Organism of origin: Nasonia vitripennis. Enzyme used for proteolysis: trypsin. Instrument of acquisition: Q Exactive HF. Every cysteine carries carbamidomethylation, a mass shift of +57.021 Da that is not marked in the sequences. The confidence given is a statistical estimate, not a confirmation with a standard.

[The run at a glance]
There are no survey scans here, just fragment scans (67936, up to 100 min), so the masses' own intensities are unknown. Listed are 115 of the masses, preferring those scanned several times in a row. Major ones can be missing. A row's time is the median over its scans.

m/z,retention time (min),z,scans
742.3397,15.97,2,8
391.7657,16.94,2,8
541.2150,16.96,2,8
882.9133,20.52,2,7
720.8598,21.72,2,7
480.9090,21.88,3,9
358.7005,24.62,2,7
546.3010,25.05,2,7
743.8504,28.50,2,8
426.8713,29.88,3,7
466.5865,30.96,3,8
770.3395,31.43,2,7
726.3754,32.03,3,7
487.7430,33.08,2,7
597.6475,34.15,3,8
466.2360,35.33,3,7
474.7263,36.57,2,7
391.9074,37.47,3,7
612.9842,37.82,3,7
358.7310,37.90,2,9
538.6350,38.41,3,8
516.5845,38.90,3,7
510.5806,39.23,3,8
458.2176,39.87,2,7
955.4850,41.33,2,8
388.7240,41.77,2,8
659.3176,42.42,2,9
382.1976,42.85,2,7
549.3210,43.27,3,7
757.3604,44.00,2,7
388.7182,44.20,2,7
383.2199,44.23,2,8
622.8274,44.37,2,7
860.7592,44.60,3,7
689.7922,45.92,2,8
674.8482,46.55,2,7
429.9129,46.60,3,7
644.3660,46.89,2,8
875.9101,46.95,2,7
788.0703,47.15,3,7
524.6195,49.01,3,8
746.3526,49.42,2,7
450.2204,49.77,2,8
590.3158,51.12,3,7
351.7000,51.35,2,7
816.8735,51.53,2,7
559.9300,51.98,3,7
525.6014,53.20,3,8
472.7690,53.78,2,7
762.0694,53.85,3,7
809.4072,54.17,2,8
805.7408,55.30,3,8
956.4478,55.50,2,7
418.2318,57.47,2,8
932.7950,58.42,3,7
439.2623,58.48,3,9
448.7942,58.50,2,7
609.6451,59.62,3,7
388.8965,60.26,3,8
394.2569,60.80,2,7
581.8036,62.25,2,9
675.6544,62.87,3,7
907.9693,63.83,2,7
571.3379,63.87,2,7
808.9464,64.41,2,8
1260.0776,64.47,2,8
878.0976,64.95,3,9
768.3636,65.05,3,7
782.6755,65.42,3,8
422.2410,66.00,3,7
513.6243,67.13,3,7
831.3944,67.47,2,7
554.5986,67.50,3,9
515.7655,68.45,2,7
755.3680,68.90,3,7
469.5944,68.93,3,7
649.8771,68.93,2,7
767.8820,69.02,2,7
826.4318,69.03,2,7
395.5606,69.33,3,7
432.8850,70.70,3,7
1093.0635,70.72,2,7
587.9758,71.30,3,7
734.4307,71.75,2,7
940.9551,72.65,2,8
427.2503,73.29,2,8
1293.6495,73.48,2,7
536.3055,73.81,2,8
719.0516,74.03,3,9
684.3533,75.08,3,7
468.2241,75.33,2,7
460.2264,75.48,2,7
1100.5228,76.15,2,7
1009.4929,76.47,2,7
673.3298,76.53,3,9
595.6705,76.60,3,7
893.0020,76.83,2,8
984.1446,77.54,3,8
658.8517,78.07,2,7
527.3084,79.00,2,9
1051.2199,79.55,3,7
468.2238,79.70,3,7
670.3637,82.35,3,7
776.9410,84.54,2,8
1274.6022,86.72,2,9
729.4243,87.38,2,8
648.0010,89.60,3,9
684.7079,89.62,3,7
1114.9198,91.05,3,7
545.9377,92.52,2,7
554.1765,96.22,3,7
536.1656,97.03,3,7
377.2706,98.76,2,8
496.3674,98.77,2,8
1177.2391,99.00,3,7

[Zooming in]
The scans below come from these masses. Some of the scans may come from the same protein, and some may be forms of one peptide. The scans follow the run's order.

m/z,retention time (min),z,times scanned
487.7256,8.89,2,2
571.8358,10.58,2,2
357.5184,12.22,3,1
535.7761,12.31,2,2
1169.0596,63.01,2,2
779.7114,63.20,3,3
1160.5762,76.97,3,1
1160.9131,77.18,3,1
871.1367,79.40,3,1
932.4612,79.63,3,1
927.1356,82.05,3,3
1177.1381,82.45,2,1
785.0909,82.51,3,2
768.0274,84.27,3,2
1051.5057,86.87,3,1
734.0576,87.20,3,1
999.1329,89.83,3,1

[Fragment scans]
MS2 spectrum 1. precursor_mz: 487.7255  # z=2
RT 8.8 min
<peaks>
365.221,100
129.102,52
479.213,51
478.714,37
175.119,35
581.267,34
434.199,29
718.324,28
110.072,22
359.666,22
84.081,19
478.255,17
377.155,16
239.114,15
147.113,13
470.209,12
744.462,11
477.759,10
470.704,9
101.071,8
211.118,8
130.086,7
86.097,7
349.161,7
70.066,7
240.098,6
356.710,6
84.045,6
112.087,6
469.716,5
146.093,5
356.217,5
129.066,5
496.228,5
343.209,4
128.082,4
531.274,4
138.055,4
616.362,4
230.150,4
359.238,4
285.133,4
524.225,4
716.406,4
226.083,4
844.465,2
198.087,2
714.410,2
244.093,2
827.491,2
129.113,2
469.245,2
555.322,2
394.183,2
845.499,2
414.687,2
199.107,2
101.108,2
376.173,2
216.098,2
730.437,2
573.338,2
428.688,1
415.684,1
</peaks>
What it could be:
  QQHFGSDR [confident]
Matched peaks: 175.12 = y1, 434.20 = y4, 581.27 = y5, 718.32 = y6, 359.67 = y6^2, 394.18 = b3, 414.69 = y7-H2O^2, 239.11 = b2-H2O, 240.10 = b2-NH3, 376.17 = b3-H2O, 377.16 = b3-NH3, 524.23 = b4-NH3, 101.07 = a1, 478.71 = p-H2O^2, 479.21 = p-NH3^2, 285.13 = int. HF, 84.05 = imm Q-NH3, 110.07 = imm H, 112.09 = imm R-NH3, 129.11 = imm R

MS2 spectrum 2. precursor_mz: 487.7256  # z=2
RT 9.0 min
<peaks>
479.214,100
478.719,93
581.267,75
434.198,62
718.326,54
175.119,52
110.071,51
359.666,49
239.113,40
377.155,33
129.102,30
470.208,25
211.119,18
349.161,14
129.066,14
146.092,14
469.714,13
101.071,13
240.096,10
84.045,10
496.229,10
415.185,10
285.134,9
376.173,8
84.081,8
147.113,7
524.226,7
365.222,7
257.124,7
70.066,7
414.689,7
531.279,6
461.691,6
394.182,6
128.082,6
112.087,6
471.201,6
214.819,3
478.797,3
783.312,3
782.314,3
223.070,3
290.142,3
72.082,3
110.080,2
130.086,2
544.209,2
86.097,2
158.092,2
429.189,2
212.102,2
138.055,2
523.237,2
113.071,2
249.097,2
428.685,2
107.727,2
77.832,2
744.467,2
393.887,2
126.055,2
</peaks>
The same precursor as scan 1 and at about the same time. Recurring here: that scan's b3, y1, y4, y5, y6 and y6^2.
What it could be:
  QQHFGSDR [confident]
Matched peaks: 175.12 = y1, 290.14 = y2, 434.20 = y4, 581.27 = y5, 718.33 = y6, 359.67 = y6^2, 257.12 = b2, 394.18 = b3, 158.09 = y1-NH3, 414.69 = y7-H2O^2, 415.19 = y7-NH3^2, 239.11 = b2-H2O, 240.10 = b2-NH3, 376.17 = b3-H2O, 377.16 = b3-NH3, 523.24 = b4-H2O, 524.23 = b4-NH3, 782.31 = b7-H2O, 101.07 = a1, 478.72 = p-H2O^2, 479.21 = p-NH3^2, 285.13 = int. HF, 429.19 = int. HFGS, 84.05 = imm Q-NH3, 110.07 = imm H, 112.09 = imm R-NH3

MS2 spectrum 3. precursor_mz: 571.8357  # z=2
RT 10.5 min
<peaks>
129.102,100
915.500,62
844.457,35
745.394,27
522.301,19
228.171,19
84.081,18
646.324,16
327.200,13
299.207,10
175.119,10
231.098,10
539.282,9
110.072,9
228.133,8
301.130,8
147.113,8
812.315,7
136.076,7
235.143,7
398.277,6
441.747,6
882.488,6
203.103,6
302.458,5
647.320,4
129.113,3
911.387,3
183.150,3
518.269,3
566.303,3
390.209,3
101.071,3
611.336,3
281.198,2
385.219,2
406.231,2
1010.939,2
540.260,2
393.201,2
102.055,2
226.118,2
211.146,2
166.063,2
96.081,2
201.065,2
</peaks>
What it could be:
  VKAVVQQSQR [confident]
Matched peaks: 175.12 = y1, 390.21 = y3, 518.27 = y4, 646.32 = y5, 745.39 = y6, 844.46 = y7, 915.50 = y8, 522.30 = y9^2, 228.17 = b2, 299.21 = b3, 398.28 = b4, 211.15 = b2-NH3, 281.20 = b3-H2O, 228.13 = int. VQ, 327.20 = int. VVQ, 84.08 = imm K-NH3, 101.07 = imm Q, 129.11 = imm R

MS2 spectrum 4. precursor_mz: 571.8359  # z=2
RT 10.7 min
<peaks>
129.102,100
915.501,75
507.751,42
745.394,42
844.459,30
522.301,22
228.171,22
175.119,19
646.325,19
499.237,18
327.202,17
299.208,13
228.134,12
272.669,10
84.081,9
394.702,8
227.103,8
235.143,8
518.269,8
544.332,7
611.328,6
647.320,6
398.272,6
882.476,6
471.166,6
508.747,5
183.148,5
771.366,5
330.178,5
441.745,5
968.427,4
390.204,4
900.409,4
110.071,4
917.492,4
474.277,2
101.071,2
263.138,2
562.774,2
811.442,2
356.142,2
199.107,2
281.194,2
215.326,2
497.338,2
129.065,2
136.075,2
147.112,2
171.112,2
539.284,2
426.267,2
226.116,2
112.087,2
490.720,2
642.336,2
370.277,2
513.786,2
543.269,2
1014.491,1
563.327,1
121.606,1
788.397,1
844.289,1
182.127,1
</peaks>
The same precursor as scan 3 and at about the same time. The peaks in common include that scan's y1, y3, y4, y5, y6, y7, y8 and y9^2.
What it could be:
  VKAVVQQSQR [confident]
Matched peaks: 175.12 = y1, 390.20 = y3, 518.27 = y4, 646.33 = y5, 745.39 = y6, 844.46 = y7, 915.50 = y8, 522.30 = y9^2, 228.17 = b2, 299.21 = b3, 398.27 = b4, 497.34 = b5, 513.79 = y9-NH3^2, 281.19 = b3-H2O, 563.33 = p-NH3^2, 171.11 = int. AV, 228.13 = int. VQ, 327.20 = int. VVQ, 84.08 = imm K-NH3, 101.07 = imm Q, 112.09 = imm R-NH3

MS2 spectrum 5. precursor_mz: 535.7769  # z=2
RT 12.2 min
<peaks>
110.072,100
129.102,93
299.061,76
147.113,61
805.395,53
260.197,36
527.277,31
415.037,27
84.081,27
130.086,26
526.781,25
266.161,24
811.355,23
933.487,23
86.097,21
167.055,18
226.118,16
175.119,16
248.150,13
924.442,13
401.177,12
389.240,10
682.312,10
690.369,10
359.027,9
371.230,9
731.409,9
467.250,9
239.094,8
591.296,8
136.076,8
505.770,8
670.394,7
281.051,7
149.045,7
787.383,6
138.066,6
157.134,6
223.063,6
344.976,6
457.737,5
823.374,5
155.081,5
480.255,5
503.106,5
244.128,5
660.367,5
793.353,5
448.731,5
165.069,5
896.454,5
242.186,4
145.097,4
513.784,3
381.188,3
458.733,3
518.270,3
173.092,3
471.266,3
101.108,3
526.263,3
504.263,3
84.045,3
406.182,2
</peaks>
What it could be:
  HKDVSDELK [confident]
Matched peaks: 147.11 = y1, 260.20 = y2, 389.24 = y3, 504.26 = y4, 591.30 = y5, 690.37 = y6, 805.40 = y7, 933.49 = y8, 467.25 = y8^2, 266.16 = b2, 381.19 = b3, 480.26 = b4, 682.31 = b6, 811.36 = b7, 406.18 = b7^2, 924.44 = b8, 129.10 = y1-H2O, 130.09 = y1-NH3, 242.19 = y2-H2O, 371.23 = y3-H2O, 787.38 = y7-H2O, 458.73 = y8-NH3^2, 248.15 = b2-H2O, 793.35 = b7-H2O, 244.13 = int. KD, 84.05 = imm E-H2O, 84.08 = imm K-NH3, 86.10 = imm L/I, 101.11 = imm K, 110.07 = imm H

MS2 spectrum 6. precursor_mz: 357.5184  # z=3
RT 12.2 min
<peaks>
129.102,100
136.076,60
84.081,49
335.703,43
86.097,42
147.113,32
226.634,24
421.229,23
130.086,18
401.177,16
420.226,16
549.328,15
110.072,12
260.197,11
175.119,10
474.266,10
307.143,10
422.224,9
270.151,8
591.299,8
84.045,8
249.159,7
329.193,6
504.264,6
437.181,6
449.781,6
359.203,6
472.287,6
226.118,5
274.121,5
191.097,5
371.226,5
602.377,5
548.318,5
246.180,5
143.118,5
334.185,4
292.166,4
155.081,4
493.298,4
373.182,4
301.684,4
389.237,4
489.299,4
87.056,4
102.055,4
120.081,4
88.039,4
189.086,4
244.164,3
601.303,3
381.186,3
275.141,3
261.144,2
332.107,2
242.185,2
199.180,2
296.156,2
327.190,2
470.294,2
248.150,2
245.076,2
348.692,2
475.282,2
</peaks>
Same neutral mass as scan 5, at another charge and at about the same time. The peaks in common include scan 5's b3, y1, y2, y3, y4 and y5.
What it could be:
  HKDVSDELK [fairly confident]
Matched peaks: 147.11 = y1, 260.20 = y2, 389.24 = y3, 504.26 = y4, 591.30 = y5, 296.16 = y5^2, 381.19 = b3, 191.10 = b3^2, 129.10 = y1-H2O, 130.09 = y1-NH3, 242.19 = y2-H2O, 371.23 = y3-H2O, 248.15 = b2-H2O, 275.14 = b5-H2O^2, 332.11 = int. SDE, 84.05 = imm E-H2O, 84.08 = imm K-NH3, 86.10 = imm L/I, 88.04 = imm D, 102.06 = imm E, 110.07 = imm H

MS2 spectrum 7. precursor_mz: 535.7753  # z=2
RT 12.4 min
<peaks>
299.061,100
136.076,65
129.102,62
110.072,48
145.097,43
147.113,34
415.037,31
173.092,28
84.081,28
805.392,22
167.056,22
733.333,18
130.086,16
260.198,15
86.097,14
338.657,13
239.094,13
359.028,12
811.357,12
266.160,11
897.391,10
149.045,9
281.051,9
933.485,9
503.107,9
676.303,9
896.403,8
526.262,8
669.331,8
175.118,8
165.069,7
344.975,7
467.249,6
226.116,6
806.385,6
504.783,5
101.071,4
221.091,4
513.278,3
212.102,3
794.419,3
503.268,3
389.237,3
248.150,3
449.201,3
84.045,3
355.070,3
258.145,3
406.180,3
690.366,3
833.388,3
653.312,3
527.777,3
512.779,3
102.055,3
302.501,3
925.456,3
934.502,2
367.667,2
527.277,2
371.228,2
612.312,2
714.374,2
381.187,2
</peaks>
Same neutral mass as scan 6, at another charge and at about the same time. The peaks in common include scan 6's b3, y1, y2 and y3.
What it could be:
  HKDVSDELK [confident]
Matched peaks: 147.11 = y1, 260.20 = y2, 389.24 = y3, 690.37 = y6, 805.39 = y7, 933.49 = y8, 467.25 = y8^2, 266.16 = b2, 381.19 = b3, 811.36 = b7, 406.18 = b7^2, 129.10 = y1-H2O, 130.09 = y1-NH3, 371.23 = y3-H2O, 248.15 = b2-H2O, 84.05 = imm E-H2O, 84.08 = imm K-NH3, 86.10 = imm L/I, 102.06 = imm E, 110.07 = imm H

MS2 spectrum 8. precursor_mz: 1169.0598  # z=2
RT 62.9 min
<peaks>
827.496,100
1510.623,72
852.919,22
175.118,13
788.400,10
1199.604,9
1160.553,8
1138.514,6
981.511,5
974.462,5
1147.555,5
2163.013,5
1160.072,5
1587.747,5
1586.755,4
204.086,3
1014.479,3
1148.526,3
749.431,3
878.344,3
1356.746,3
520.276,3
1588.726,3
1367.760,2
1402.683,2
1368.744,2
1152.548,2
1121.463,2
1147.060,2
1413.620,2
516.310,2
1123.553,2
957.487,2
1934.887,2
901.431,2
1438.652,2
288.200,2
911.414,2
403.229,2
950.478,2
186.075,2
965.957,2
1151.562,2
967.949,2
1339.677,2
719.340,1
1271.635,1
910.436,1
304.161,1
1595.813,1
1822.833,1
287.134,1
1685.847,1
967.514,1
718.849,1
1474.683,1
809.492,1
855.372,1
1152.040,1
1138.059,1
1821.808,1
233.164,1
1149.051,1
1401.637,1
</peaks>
What it could be:
  FLEQDEGYRPCDPTIIVER [confident]
Matched peaks: 175.12 = y1, 304.16 = y2, 403.23 = y3, 516.31 = y4, 827.50 = y7, 1199.60 = y10, 788.40 = y13^2, 852.92 = y14^2, 910.44 = y15^2, 974.46 = y16^2, 1138.51 = b9, 1510.62 = b12, 1821.81 = b15, 911.41 = b15^2, 1934.89 = b16, 967.95 = b16^2, 2163.01 = b18, 287.13 = y2-NH3, 809.49 = y7-H2O, 901.43 = y15-H2O^2, 965.96 = y16-NH3^2, 233.16 = a2, 1160.55 = p-NH3^2

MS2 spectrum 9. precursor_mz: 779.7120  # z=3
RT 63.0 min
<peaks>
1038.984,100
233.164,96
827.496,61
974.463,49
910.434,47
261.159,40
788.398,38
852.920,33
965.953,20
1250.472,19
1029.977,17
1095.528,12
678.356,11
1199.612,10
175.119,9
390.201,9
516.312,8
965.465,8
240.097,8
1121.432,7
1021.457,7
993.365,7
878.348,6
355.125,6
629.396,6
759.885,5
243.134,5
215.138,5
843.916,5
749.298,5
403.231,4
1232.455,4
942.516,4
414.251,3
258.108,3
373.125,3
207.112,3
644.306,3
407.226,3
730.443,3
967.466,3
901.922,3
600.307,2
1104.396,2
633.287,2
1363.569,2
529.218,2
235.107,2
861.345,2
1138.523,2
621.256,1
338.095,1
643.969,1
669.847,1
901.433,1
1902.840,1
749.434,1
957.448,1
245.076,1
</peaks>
The same neutral mass as scan 8, at another charge and at about the same time. Shared peaks include that scan's y3, y4, y7, y10, y13^2, y14^2, y15^2 and y16^2.
What it could be:
  FLEQDEGYRPCDPTIIVER [confident]
Matched peaks: 175.12 = y1, 403.23 = y3, 516.31 = y4, 629.40 = y5, 730.44 = y6, 827.50 = y7, 414.25 = y7^2, 942.52 = y8, 1199.61 = y10, 600.31 = y10^2, 678.36 = y11^2, 759.89 = y12^2, 788.40 = y13^2, 852.92 = y14^2, 910.43 = y15^2, 974.46 = y16^2, 1038.98 = y17^2, 1095.53 = y18^2, 261.16 = b2, 390.20 = b3, 633.29 = b5, 1138.52 = b9, 669.85 = y11-NH3^2, 843.92 = y14-H2O^2, 901.43 = y15-H2O^2, 901.92 = y15-NH3^2, 965.47 = y16-H2O^2, 965.95 = y16-NH3^2, 1029.98 = y17-H2O^2, 233.16 = a2, 215.14 = int. TI, 240.10 = int. EQ-H2O, 243.13 = int. LE, 245.08 = int. DE, 258.11 = int. EQ, 529.22 = int. RPCD

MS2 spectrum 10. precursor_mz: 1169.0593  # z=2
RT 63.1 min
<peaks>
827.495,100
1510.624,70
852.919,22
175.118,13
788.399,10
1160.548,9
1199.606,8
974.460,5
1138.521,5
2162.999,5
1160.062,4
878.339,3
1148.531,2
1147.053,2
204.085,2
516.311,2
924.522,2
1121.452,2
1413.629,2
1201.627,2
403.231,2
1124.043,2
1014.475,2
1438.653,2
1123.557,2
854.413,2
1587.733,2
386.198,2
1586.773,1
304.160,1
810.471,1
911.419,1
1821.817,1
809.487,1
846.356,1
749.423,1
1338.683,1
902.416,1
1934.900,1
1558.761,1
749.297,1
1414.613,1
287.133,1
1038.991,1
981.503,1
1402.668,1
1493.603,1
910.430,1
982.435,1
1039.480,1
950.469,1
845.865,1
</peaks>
The same precursor as scan 8 and at about the same time. Shared peaks include that scan's y3, y4, y7, y10, y13^2, y14^2, y15^2 and y16^2.
What it could be:
  FLEQDEGYRPCDPTIIVER [confident]
Matched peaks: 175.12 = y1, 304.16 = y2, 403.23 = y3, 516.31 = y4, 827.50 = y7, 1199.61 = y10, 788.40 = y13^2, 852.92 = y14^2, 910.43 = y15^2, 974.46 = y16^2, 1038.99 = y17^2, 1138.52 = b9, 1510.62 = b12, 1821.82 = b15, 911.42 = b15^2, 1934.90 = b16, 2163.00 = b18, 287.13 = y2-NH3, 386.20 = y3-NH3, 809.49 = y7-H2O, 810.47 = y7-NH3, 924.52 = y8-H2O, 1338.68 = y11-NH3, 1558.76 = y13-NH3, 1493.60 = b12-NH3, 845.87 = b14-H2O^2, 846.36 = b14-NH3^2, 902.42 = b15-H2O^2, 1160.06 = p-H2O^2, 1160.55 = p-NH3^2

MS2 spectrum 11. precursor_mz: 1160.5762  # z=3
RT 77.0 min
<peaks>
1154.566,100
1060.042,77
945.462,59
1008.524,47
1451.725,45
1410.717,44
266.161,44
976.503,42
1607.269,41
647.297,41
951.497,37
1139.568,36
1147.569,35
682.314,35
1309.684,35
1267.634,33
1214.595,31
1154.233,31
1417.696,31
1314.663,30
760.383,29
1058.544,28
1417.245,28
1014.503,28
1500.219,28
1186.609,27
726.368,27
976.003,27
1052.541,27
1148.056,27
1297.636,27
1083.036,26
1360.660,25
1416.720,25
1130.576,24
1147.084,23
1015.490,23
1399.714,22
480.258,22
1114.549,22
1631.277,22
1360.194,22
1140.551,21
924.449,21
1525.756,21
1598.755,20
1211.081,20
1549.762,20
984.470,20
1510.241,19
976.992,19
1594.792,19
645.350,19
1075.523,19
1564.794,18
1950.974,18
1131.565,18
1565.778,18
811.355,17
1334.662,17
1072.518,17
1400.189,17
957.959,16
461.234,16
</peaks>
What it could be:
  HKDVSDELKNYASAVEQLHQQLGQLGEQDAK picked at isotope +1 [confident]
Matched peaks: 461.23 = y4, 647.30 = y6, 760.38 = y7, 945.46 = y9, 1058.54 = y10, 1186.61 = y11, 1314.66 = y12, 1451.73 = y13, 726.37 = y13^2, 1564.79 = y14, 1334.66 = y24^2, 1500.22 = y27^2, 1549.76 = y28^2, 1607.27 = y29^2, 1114.55 = y30^3, 266.16 = b2, 480.26 = b4, 682.31 = b6, 811.36 = b7, 924.45 = b8, 1052.54 = b9, 957.96 = b17^2, 1014.50 = b18^2, 1083.04 = b19^2, 1147.08 = b20^2, 1211.08 = b21^2, 1267.63 = b22^2, 1360.19 = b24^2, 1416.72 = b25^2, 1631.28 = b29^2, 1297.64 = y12-NH3, 1148.06 = y21-H2O^2, 1598.76 = y29-NH3^2, 1154.23 = p-H2O^3, 1154.57 = p-NH3^3

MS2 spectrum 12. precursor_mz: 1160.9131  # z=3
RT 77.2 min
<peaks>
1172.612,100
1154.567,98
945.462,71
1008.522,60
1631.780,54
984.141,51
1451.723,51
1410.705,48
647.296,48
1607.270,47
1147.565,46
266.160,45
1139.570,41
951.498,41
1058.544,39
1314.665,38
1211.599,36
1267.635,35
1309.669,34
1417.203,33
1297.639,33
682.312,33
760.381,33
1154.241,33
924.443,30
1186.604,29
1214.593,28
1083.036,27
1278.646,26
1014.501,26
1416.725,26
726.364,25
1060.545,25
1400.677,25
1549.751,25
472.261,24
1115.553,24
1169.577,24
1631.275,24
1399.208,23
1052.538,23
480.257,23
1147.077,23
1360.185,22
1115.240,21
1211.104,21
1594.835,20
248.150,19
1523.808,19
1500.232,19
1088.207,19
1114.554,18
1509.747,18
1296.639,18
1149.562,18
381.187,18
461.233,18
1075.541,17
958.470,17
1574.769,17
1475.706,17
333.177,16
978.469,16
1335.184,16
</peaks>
What it could be:
  HKDVSDELKNYASAVEQLHQQLGQLGEQDAK picked at isotope +2 [confident]
Matched peaks: 333.18 = y3, 461.23 = y4, 647.30 = y6, 760.38 = y7, 945.46 = y9, 1058.54 = y10, 1186.60 = y11, 1314.67 = y12, 1451.72 = y13, 726.36 = y13^2, 1075.54 = y20^2, 1399.21 = y25^2, 1500.23 = y27^2, 1549.75 = y28^2, 1607.27 = y29^2, 1114.55 = y30^3, 266.16 = b2, 381.19 = b3, 480.26 = b4, 682.31 = b6, 924.44 = b8, 1052.54 = b9, 1400.68 = b12, 1014.50 = b18^2, 1083.04 = b19^2, 1147.08 = b20^2, 1211.10 = b21^2, 1267.64 = b22^2, 1360.19 = b24^2, 1416.73 = b25^2, 1509.75 = b27^2, 1631.28 = b29^2, 1169.58 = y11-NH3, 1296.64 = y12-H2O, 1297.64 = y12-NH3, 248.15 = b2-H2O, 1149.56 = b10-NH3, 1154.24 = p-H2O^3, 1154.57 = p-NH3^3, 1211.60 = b21^2 13C, 1631.78 = b29^2 13C

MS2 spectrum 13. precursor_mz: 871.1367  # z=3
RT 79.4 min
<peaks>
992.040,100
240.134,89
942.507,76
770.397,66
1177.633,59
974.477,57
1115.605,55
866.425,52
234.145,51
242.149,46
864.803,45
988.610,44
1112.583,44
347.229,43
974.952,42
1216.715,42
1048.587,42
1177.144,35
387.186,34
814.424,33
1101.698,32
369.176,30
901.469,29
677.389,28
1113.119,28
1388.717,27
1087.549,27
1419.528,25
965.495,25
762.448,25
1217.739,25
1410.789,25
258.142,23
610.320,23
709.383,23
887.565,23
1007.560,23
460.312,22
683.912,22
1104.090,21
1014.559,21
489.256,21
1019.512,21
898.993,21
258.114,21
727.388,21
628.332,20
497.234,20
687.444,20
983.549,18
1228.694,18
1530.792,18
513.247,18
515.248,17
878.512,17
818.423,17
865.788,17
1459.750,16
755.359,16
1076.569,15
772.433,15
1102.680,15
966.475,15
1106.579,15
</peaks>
What it could be:
  EKEQIVSTGDIGHDLTTVNLLLSK picked at isotope +1 [confident]
Matched peaks: 234.15 = y2, 347.23 = y3, 460.31 = y4, 687.44 = y6, 887.57 = y8, 988.61 = y9, 1101.70 = y10, 1216.72 = y11, 677.39 = y12^2, 1410.79 = y13, 762.45 = y14^2, 898.99 = y17^2, 942.51 = y18^2, 992.04 = y19^2, 1048.59 = y20^2, 1177.14 = y22^2, 258.14 = b2, 387.19 = b3, 515.25 = b4, 628.33 = b5, 727.39 = b6, 814.42 = b7, 755.36 = b14^2, 1019.51 = b19^2, 1104.09 = y21-NH3^2, 240.13 = b2-H2O, 369.18 = b3-H2O, 497.23 = b4-H2O, 610.32 = b5-H2O, 709.38 = b6-H2O, 864.80 = p-H2O^3, 242.15 = int. QI

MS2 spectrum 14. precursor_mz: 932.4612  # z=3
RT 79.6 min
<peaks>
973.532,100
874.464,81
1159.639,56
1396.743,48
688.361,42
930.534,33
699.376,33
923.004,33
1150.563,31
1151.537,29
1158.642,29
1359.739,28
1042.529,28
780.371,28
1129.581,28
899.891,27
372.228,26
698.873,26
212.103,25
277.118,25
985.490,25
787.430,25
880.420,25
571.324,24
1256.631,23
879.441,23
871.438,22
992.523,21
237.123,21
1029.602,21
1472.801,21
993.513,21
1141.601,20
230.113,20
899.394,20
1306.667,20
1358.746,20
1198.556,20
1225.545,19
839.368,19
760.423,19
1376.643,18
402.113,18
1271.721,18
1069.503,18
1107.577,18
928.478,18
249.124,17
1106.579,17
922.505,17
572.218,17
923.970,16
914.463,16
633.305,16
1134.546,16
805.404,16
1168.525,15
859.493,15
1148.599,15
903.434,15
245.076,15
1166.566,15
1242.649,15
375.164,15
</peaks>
What it could be:
  ALENEIQSHEPQLM(ox)SVVSVGDELVR [fairly confident]
Matched peaks: 688.36 = y6, 787.43 = y7, 874.46 = y8, 973.53 = y9, 1159.64 = y11, 1306.67 = y12, 1151.54 = b10, 1376.64 = b12
Likely interfering peptide: YTQTSEIDLDETPGIHLVFTCPAGK/3 at m/z 931.45, with 633.31 = y6, 780.37 = y7, 879.44 = y8, 992.52 = y9, 1129.58 = y10, 1396.74 = y13

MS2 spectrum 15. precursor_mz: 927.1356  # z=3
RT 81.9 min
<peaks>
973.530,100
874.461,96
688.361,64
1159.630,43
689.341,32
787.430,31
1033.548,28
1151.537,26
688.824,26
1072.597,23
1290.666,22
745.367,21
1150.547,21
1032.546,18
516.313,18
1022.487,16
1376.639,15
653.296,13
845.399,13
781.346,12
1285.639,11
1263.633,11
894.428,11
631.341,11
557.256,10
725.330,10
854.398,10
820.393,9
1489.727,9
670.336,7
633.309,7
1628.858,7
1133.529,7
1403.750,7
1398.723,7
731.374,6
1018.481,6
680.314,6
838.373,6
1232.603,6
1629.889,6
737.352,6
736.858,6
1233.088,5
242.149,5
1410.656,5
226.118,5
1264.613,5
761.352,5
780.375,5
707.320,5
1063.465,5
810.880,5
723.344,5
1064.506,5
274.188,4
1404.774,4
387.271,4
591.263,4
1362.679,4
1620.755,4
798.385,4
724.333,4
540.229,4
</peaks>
Against scan 14, the neutral mass is about 15.98 Da lighter. Recurring here: that scan's b10, b12, y6, y7, y8, y9 and y11. Shifted by that mass: scan 14's y12 to 1290.67.
What it could be:
  ALENEIQSHEPQLMSVVSVGDELVR [confident]
Matched peaks: 274.19 = y2, 387.27 = y3, 516.31 = y4, 631.34 = y5, 688.36 = y6, 787.43 = y7, 874.46 = y8, 973.53 = y9, 1072.60 = y10, 1159.63 = y11, 1290.67 = y12, 1403.75 = y13, 1628.86 = y15, 557.26 = b5, 670.34 = b6, 1022.49 = b9, 1151.54 = b10, 1376.64 = b12, 688.82 = b12^2, 1489.73 = b13, 745.37 = b13^2, 1620.76 = b14, 810.88 = b14^2, 854.40 = b15^2, 540.23 = b5-NH3, 1133.53 = b10-H2O, 680.31 = b12-NH3^2, 736.86 = b13-NH3^2, 845.40 = b15-H2O^2, 226.12 = int. PQ, 242.15 = int. IQ
Likely interfering peptide: AM(ox)LQMIQQLQSDFER/2 at m/z 927.45, with 591.26 = b5, 781.35 = y6, 894.43 = y7, 1150.55 = y9, 1263.63 = y10

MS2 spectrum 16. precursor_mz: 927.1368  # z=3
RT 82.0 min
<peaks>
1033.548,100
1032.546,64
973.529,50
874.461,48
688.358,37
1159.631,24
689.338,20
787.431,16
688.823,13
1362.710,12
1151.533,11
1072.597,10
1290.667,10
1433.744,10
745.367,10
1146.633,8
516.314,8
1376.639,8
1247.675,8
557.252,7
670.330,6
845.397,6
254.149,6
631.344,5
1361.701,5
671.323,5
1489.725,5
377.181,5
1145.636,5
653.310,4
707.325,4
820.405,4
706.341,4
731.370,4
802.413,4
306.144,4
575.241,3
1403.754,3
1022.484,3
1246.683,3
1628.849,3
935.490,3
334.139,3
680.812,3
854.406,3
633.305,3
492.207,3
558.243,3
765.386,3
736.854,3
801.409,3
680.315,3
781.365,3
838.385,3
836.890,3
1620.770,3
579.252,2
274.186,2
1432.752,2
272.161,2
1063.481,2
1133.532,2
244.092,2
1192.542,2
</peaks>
Same precursor as scan 15 and at about the same time. Shared peaks include scan 15's y7, y8, y9, y10, y11, y12, y13 and y15.
What it could be:
  ALENEIQSHEPQLMSVVSVGDELVR [confident]
Matched peaks: 274.19 = y2, 516.31 = y4, 631.34 = y5, 688.36 = y6, 787.43 = y7, 874.46 = y8, 973.53 = y9, 1072.60 = y10, 1159.63 = y11, 1290.67 = y12, 1403.75 = y13, 1628.85 = y15, 557.25 = b5, 670.33 = b6, 1022.48 = b9, 1151.53 = b10, 1376.64 = b12, 688.82 = b12^2, 1489.73 = b13, 745.37 = b13^2, 1620.77 = b14, 854.41 = b15^2, 653.31 = b6-NH3, 781.37 = b7-NH3, 1133.53 = b10-H2O, 680.32 = b12-NH3^2, 736.85 = b13-NH3^2, 845.40 = b15-H2O^2, 244.09 = int. EN, 680.81 = b12-NH3^2 13C

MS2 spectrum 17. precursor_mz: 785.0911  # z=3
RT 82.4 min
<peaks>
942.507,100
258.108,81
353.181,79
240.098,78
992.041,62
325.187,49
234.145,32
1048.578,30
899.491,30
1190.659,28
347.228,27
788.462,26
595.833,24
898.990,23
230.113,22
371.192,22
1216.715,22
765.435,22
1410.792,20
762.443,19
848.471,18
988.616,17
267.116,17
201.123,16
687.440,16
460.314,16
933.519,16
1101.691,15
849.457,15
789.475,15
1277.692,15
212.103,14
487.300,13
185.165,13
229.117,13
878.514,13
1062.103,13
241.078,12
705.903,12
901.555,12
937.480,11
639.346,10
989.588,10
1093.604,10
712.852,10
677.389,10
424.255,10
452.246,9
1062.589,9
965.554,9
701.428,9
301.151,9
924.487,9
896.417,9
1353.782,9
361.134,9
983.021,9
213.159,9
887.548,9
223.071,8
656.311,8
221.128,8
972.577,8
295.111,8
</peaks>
What it could be:
  EQIVSTGDIGHDLTTVNLLLSK [confident]
Matched peaks: 234.15 = y2, 347.23 = y3, 460.31 = y4, 687.44 = y6, 887.55 = y8, 988.62 = y9, 1101.69 = y10, 1216.72 = y11, 1353.78 = y12, 677.39 = y12^2, 1410.79 = y13, 705.90 = y13^2, 762.44 = y14^2, 848.47 = y16^2, 898.99 = y17^2, 942.51 = y18^2, 992.04 = y19^2, 1048.58 = y20^2, 258.11 = b2, 371.19 = b3, 240.10 = b2-H2O, 241.08 = b2-NH3, 353.18 = b3-H2O, 452.25 = b4-H2O, 230.11 = a2, 185.17 = int. IV-CO, 201.12 = int. TV, 213.16 = int. IV, 229.12 = int. DI, 361.13 = int. STGD, 899.49 = y17^2 13C
Likely interfering peptide: KPLVIVAEDIDGEALSTLVVNR/3 at m/z 784.44, with 487.30 = y4, 701.43 = y6, 788.46 = y7, 972.58 = y9

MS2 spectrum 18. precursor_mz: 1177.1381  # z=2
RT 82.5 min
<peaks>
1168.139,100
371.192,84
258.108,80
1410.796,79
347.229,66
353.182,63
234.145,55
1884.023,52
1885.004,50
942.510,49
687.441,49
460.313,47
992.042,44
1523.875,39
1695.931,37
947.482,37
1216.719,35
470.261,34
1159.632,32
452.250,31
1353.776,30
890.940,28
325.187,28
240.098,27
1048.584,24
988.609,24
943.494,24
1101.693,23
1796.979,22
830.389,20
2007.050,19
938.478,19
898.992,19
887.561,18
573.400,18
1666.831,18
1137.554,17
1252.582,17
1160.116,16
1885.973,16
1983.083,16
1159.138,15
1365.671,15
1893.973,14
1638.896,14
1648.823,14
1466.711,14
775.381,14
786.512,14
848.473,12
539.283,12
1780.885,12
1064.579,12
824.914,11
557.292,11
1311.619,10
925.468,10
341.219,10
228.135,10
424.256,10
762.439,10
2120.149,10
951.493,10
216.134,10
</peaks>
The same neutral mass as scan 17, at another charge and at about the same time. The peaks in common include that scan's y12, y13, y14^2, y16^2, y17^2, y18^2, y19^2 and y20^2.
What it could be:
  EQIVSTGDIGHDLTTVNLLLSK [confident]
Matched peaks: 234.15 = y2, 347.23 = y3, 460.31 = y4, 573.40 = y5, 687.44 = y6, 786.51 = y7, 887.56 = y8, 988.61 = y9, 1101.69 = y10, 1216.72 = y11, 1353.78 = y12, 1410.80 = y13, 1523.88 = y14, 762.44 = y14^2, 1638.90 = y15, 1695.93 = y16, 848.47 = y16^2, 1796.98 = y17, 898.99 = y17^2, 1884.02 = y18, 942.51 = y18^2, 1983.08 = y19, 992.04 = y19^2, 1048.58 = y20^2, 258.11 = b2, 371.19 = b3, 470.26 = b4, 557.29 = b5, 830.39 = b8, 1137.55 = b11, 1252.58 = b12, 1365.67 = b13, 1466.71 = b14, 1666.83 = b16, 1780.89 = b17, 890.94 = b17^2, 1893.97 = b18, 947.48 = b18^2, 2007.05 = b19, 2120.15 = b20, 216.13 = y2-H2O, 240.10 = b2-H2O, 353.18 = b3-H2O, 452.25 = b4-H2O, 539.28 = b5-H2O, 925.47 = b9-H2O, 775.38 = b15-H2O^2, 1648.82 = b16-H2O, 824.91 = b16-H2O^2, 938.48 = b18-H2O^2, 1168.14 = p-H2O^2, 228.14 = int. NL, 341.22 = int. QIV

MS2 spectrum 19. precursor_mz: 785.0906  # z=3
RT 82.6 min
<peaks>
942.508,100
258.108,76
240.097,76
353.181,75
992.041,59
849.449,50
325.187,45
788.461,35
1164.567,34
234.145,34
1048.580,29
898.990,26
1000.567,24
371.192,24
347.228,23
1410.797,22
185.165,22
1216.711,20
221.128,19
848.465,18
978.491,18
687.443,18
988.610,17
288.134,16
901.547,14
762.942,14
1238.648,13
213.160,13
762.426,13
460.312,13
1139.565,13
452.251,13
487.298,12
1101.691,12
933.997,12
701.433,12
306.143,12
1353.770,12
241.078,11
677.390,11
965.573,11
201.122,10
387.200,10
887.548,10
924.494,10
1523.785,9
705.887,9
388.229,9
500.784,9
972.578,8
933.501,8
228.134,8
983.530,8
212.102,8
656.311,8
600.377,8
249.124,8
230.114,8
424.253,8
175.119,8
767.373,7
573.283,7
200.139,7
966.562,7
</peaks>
Same precursor as scan 17 and at about the same time. Shared peaks include scan 17's y12, y12^2, y13, y16^2, y17^2, y18^2, y19^2 and y20^2.
What it could be:
  EQIVSTGDIGHDLTTVNLLLSK [confident]
Matched peaks: 234.15 = y2, 347.23 = y3, 460.31 = y4, 687.44 = y6, 887.55 = y8, 988.61 = y9, 1101.69 = y10, 1216.71 = y11, 1353.77 = y12, 677.39 = y12^2, 1410.80 = y13, 848.47 = y16^2, 898.99 = y17^2, 942.51 = y18^2, 992.04 = y19^2, 1048.58 = y20^2, 258.11 = b2, 371.19 = b3, 933.50 = y18-H2O^2, 934.00 = y18-NH3^2, 983.53 = y19-NH3^2, 240.10 = b2-H2O, 353.18 = b3-H2O, 452.25 = b4-H2O, 230.11 = a2, 185.17 = int. IV-CO, 200.14 = int. NL-CO, 201.12 = int. TV, 213.16 = int. IV, 228.13 = int. NL
Likely interfering peptide: KPLVIVAEDIDGEALSTLVVNR/3 at m/z 784.44, with 175.12 = y1, 388.23 = y3, 487.30 = y4, 600.38 = y5, 701.43 = y6, 788.46 = y7, 901.55 = y8, 972.58 = y9

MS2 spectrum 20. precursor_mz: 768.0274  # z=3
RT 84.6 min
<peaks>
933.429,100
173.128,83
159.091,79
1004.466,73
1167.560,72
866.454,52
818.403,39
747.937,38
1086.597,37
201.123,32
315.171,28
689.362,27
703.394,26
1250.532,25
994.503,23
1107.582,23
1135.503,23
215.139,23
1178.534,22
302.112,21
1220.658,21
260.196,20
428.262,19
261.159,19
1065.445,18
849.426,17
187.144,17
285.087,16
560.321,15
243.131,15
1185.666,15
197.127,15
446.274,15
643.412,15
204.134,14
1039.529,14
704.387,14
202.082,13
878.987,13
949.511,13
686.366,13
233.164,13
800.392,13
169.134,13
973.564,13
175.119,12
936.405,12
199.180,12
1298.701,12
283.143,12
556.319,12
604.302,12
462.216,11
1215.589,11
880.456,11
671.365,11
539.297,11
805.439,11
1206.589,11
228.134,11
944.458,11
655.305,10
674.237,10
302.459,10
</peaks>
What it could be:
  KLWQFYWDMADEENWIK [confident]
Matched peaks: 260.20 = y2, 446.27 = y3, 560.32 = y4, 689.36 = y5, 818.40 = y6, 933.43 = y7, 1004.47 = y8, 1135.50 = y9, 1250.53 = y10, 428.26 = b3, 556.32 = b4, 703.39 = b5, 866.45 = b6, 1167.56 = b8, 800.39 = y6-H2O, 539.30 = b4-NH3, 686.37 = b5-NH3, 849.43 = b6-NH3, 302.11 = int. WD, 462.22 = int. WQF, 159.09 = imm W

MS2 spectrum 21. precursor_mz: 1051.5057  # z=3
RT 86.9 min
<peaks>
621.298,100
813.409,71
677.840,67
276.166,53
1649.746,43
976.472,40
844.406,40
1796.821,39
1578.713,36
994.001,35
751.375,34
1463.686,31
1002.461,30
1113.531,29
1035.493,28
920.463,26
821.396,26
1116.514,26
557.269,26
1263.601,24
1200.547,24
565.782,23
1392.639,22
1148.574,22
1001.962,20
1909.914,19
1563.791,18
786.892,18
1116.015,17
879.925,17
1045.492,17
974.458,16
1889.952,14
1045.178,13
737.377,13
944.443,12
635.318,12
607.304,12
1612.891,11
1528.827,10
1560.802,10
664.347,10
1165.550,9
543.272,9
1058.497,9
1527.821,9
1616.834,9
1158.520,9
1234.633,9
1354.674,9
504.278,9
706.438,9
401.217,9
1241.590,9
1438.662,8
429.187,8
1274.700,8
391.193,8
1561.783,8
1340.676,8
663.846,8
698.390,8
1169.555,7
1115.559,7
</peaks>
What it could be:
  RLEEAVDYHQLFADAEDIDVWMLDTR picked at isotope +2 [confident]
Matched peaks: 276.17 = y2, 391.19 = y3, 504.28 = y4, 635.32 = y5, 821.40 = y6, 920.46 = y7, 1035.49 = y8, 1148.57 = y9, 1263.60 = y10, 1392.64 = y11, 1463.69 = y12, 1578.71 = y13, 1649.75 = y14, 1796.82 = y15, 1909.91 = y16, 813.41 = b7, 976.47 = b8, 1113.53 = b9, 557.27 = b9^2, 1241.59 = b10, 621.30 = b10^2, 1354.67 = b11, 677.84 = b11^2, 751.38 = b12^2, 786.89 = b13^2, 844.41 = b14^2, 879.93 = b15^2, 944.44 = b16^2, 1001.96 = b17^2, 1058.50 = b18^2, 1116.02 = b19^2, 1165.55 = b20^2, 565.78 = y9-H2O^2, 429.19 = int. YHQ, 1002.46 = b17^2 13C, 1116.51 = b19^2 13C

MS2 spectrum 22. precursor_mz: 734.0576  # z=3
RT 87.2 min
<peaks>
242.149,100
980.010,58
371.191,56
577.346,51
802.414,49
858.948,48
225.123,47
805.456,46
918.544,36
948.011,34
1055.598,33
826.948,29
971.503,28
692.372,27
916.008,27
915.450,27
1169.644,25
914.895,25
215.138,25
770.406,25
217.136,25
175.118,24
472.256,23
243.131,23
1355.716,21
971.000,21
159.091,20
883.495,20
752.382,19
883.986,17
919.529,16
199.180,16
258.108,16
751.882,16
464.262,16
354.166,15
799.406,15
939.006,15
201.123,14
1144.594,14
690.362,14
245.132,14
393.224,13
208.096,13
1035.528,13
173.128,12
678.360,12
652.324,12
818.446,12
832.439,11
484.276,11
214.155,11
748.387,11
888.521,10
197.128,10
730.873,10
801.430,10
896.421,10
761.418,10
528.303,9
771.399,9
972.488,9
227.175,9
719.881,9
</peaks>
What it could be:
  LQEILTM(ox)WNHLLDLAAFR [confident]
Matched peaks: 175.12 = y1, 393.22 = y3, 464.26 = y4, 577.35 = y5, 692.37 = y6, 805.46 = y7, 918.54 = y8, 1055.60 = y9, 528.30 = y9^2, 1169.64 = y10, 1355.72 = y11, 678.36 = y11^2, 751.88 = y12^2, 858.95 = y14^2, 980.01 = y16^2, 242.15 = b2, 371.19 = b3, 484.28 = b4, 719.88 = y12-CH4SO^2, 826.95 = y14-CH4SO^2, 948.01 = y16-CH4SO^2, 971.00 = y16-H2O^2, 971.50 = y16-NH3^2, 1035.53 = y17-NH3^2, 225.12 = b2-NH3, 354.17 = b3-NH3, 214.16 = a2, 197.13 = int. LT-H2O, 199.18 = int. IL-CO, 215.14 = int. LT, 227.18 = int. IL, 258.11 = int. QE, 159.09 = imm W, 752.38 = y12^2 13C

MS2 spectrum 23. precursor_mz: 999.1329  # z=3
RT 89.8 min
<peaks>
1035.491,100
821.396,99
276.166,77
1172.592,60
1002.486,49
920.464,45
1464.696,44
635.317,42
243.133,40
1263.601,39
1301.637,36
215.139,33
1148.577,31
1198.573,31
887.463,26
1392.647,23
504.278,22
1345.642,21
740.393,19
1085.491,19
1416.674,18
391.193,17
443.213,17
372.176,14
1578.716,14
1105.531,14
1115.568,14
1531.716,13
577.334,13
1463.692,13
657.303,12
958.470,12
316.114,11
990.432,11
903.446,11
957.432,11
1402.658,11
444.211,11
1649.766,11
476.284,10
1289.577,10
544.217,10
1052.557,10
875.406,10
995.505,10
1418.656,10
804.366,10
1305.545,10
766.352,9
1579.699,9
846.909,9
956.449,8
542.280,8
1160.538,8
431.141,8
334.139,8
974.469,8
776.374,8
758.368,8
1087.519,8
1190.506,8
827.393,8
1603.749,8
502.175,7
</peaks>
What it could be:
  LEEAVDYHQLFADAEDIDVWMLDTR picked at isotope +1 [confident]
Matched peaks: 276.17 = y2, 391.19 = y3, 504.28 = y4, 635.32 = y5, 821.40 = y6, 920.46 = y7, 1035.49 = y8, 1148.58 = y9, 1263.60 = y10, 1392.65 = y11, 1463.69 = y12, 1578.72 = y13, 243.13 = b2, 372.18 = b3, 443.21 = b4, 542.28 = b5, 657.30 = b6, 957.43 = b8, 1085.49 = b9, 1198.57 = b10, 1345.64 = b11, 1416.67 = b12, 1531.72 = b13, 766.35 = b13^2, 804.37 = y6-NH3, 903.45 = y7-NH3, 1160.54 = y19-H2O^2, 215.14 = a2, 316.11 = int. DAE, 334.14 = int. FAD, 431.14 = int. DAED, 544.22 = int. DYHQ, 1464.70 = y12 13C

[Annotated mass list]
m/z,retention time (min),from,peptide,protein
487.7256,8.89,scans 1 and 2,QQHFGSDR,Spectrin beta chain (A0A7M7QK87)
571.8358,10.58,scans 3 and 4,VKAVVQQSQR,Spectrin beta chain (A0A7M7QK87)
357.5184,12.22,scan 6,HKDVSDELK,Spectrin beta chain (A0A7M7QK87)
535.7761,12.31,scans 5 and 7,HKDVSDELK,Spectrin beta chain (A0A7M7QK87)
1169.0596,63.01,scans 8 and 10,FLEQDEGYRPCDPTIIVER,Spectrin beta chain (A0A7M7QK87)
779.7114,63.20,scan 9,FLEQDEGYRPCDPTIIVER,Spectrin beta chain (A0A7M7QK87)
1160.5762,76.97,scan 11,HKDVSDELKNYASAVEQLHQQLGQLGEQDAK picked at isotope +1,Spectrin beta chain (A0A7M7QK87)
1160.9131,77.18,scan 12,HKDVSDELKNYASAVEQLHQQLGQLGEQDAK picked at isotope +2,Spectrin beta chain (A0A7M7QK87)
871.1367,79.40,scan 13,EKEQIVSTGDIGHDLTTVNLLLSK picked at isotope +1,Spectrin beta chain (A0A7M7QK87)
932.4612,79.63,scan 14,ALENEIQSHEPQLM(ox)SVVSVGDELVR,Spectrin beta chain (A0A7M7QK87)
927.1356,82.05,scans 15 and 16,ALENEIQSHEPQLMSVVSVGDELVR,Spectrin beta chain (A0A7M7QK87)
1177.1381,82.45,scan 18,EQIVSTGDIGHDLTTVNLLLSK,Spectrin beta chain (A0A7M7QK87)
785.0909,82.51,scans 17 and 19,EQIVSTGDIGHDLTTVNLLLSK,Spectrin beta chain (A0A7M7QK87)
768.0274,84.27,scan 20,KLWQFYWDMADEENWIK,Spectrin beta chain (A0A7M7QK87)
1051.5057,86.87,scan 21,RLEEAVDYHQLFADAEDIDVWMLDTR picked at isotope +2,Spectrin beta chain (A0A7M7QK87)
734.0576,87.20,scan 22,LQEILTM(ox)WNHLLDLAAFR,Spectrin beta chain (A0A7M7QK87)
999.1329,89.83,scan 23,LEEAVDYHQLFADAEDIDVWMLDTR picked at isotope +1,Spectrin beta chain (A0A7M7QK87)

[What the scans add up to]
- Scans 1, 2, 3, 4, 5, 6, 7, 8, 9, 10, 11, 12, 13, 14, 15, 16, 17, 18, 19, 20, 21, 22 and 23: 12 peptides of Spectrin beta chain (A0A7M7QK87). These scans cover residues 580-608, 635-675, 678-710, 715-732, 735-760 and 782-812 of its 2313 residues.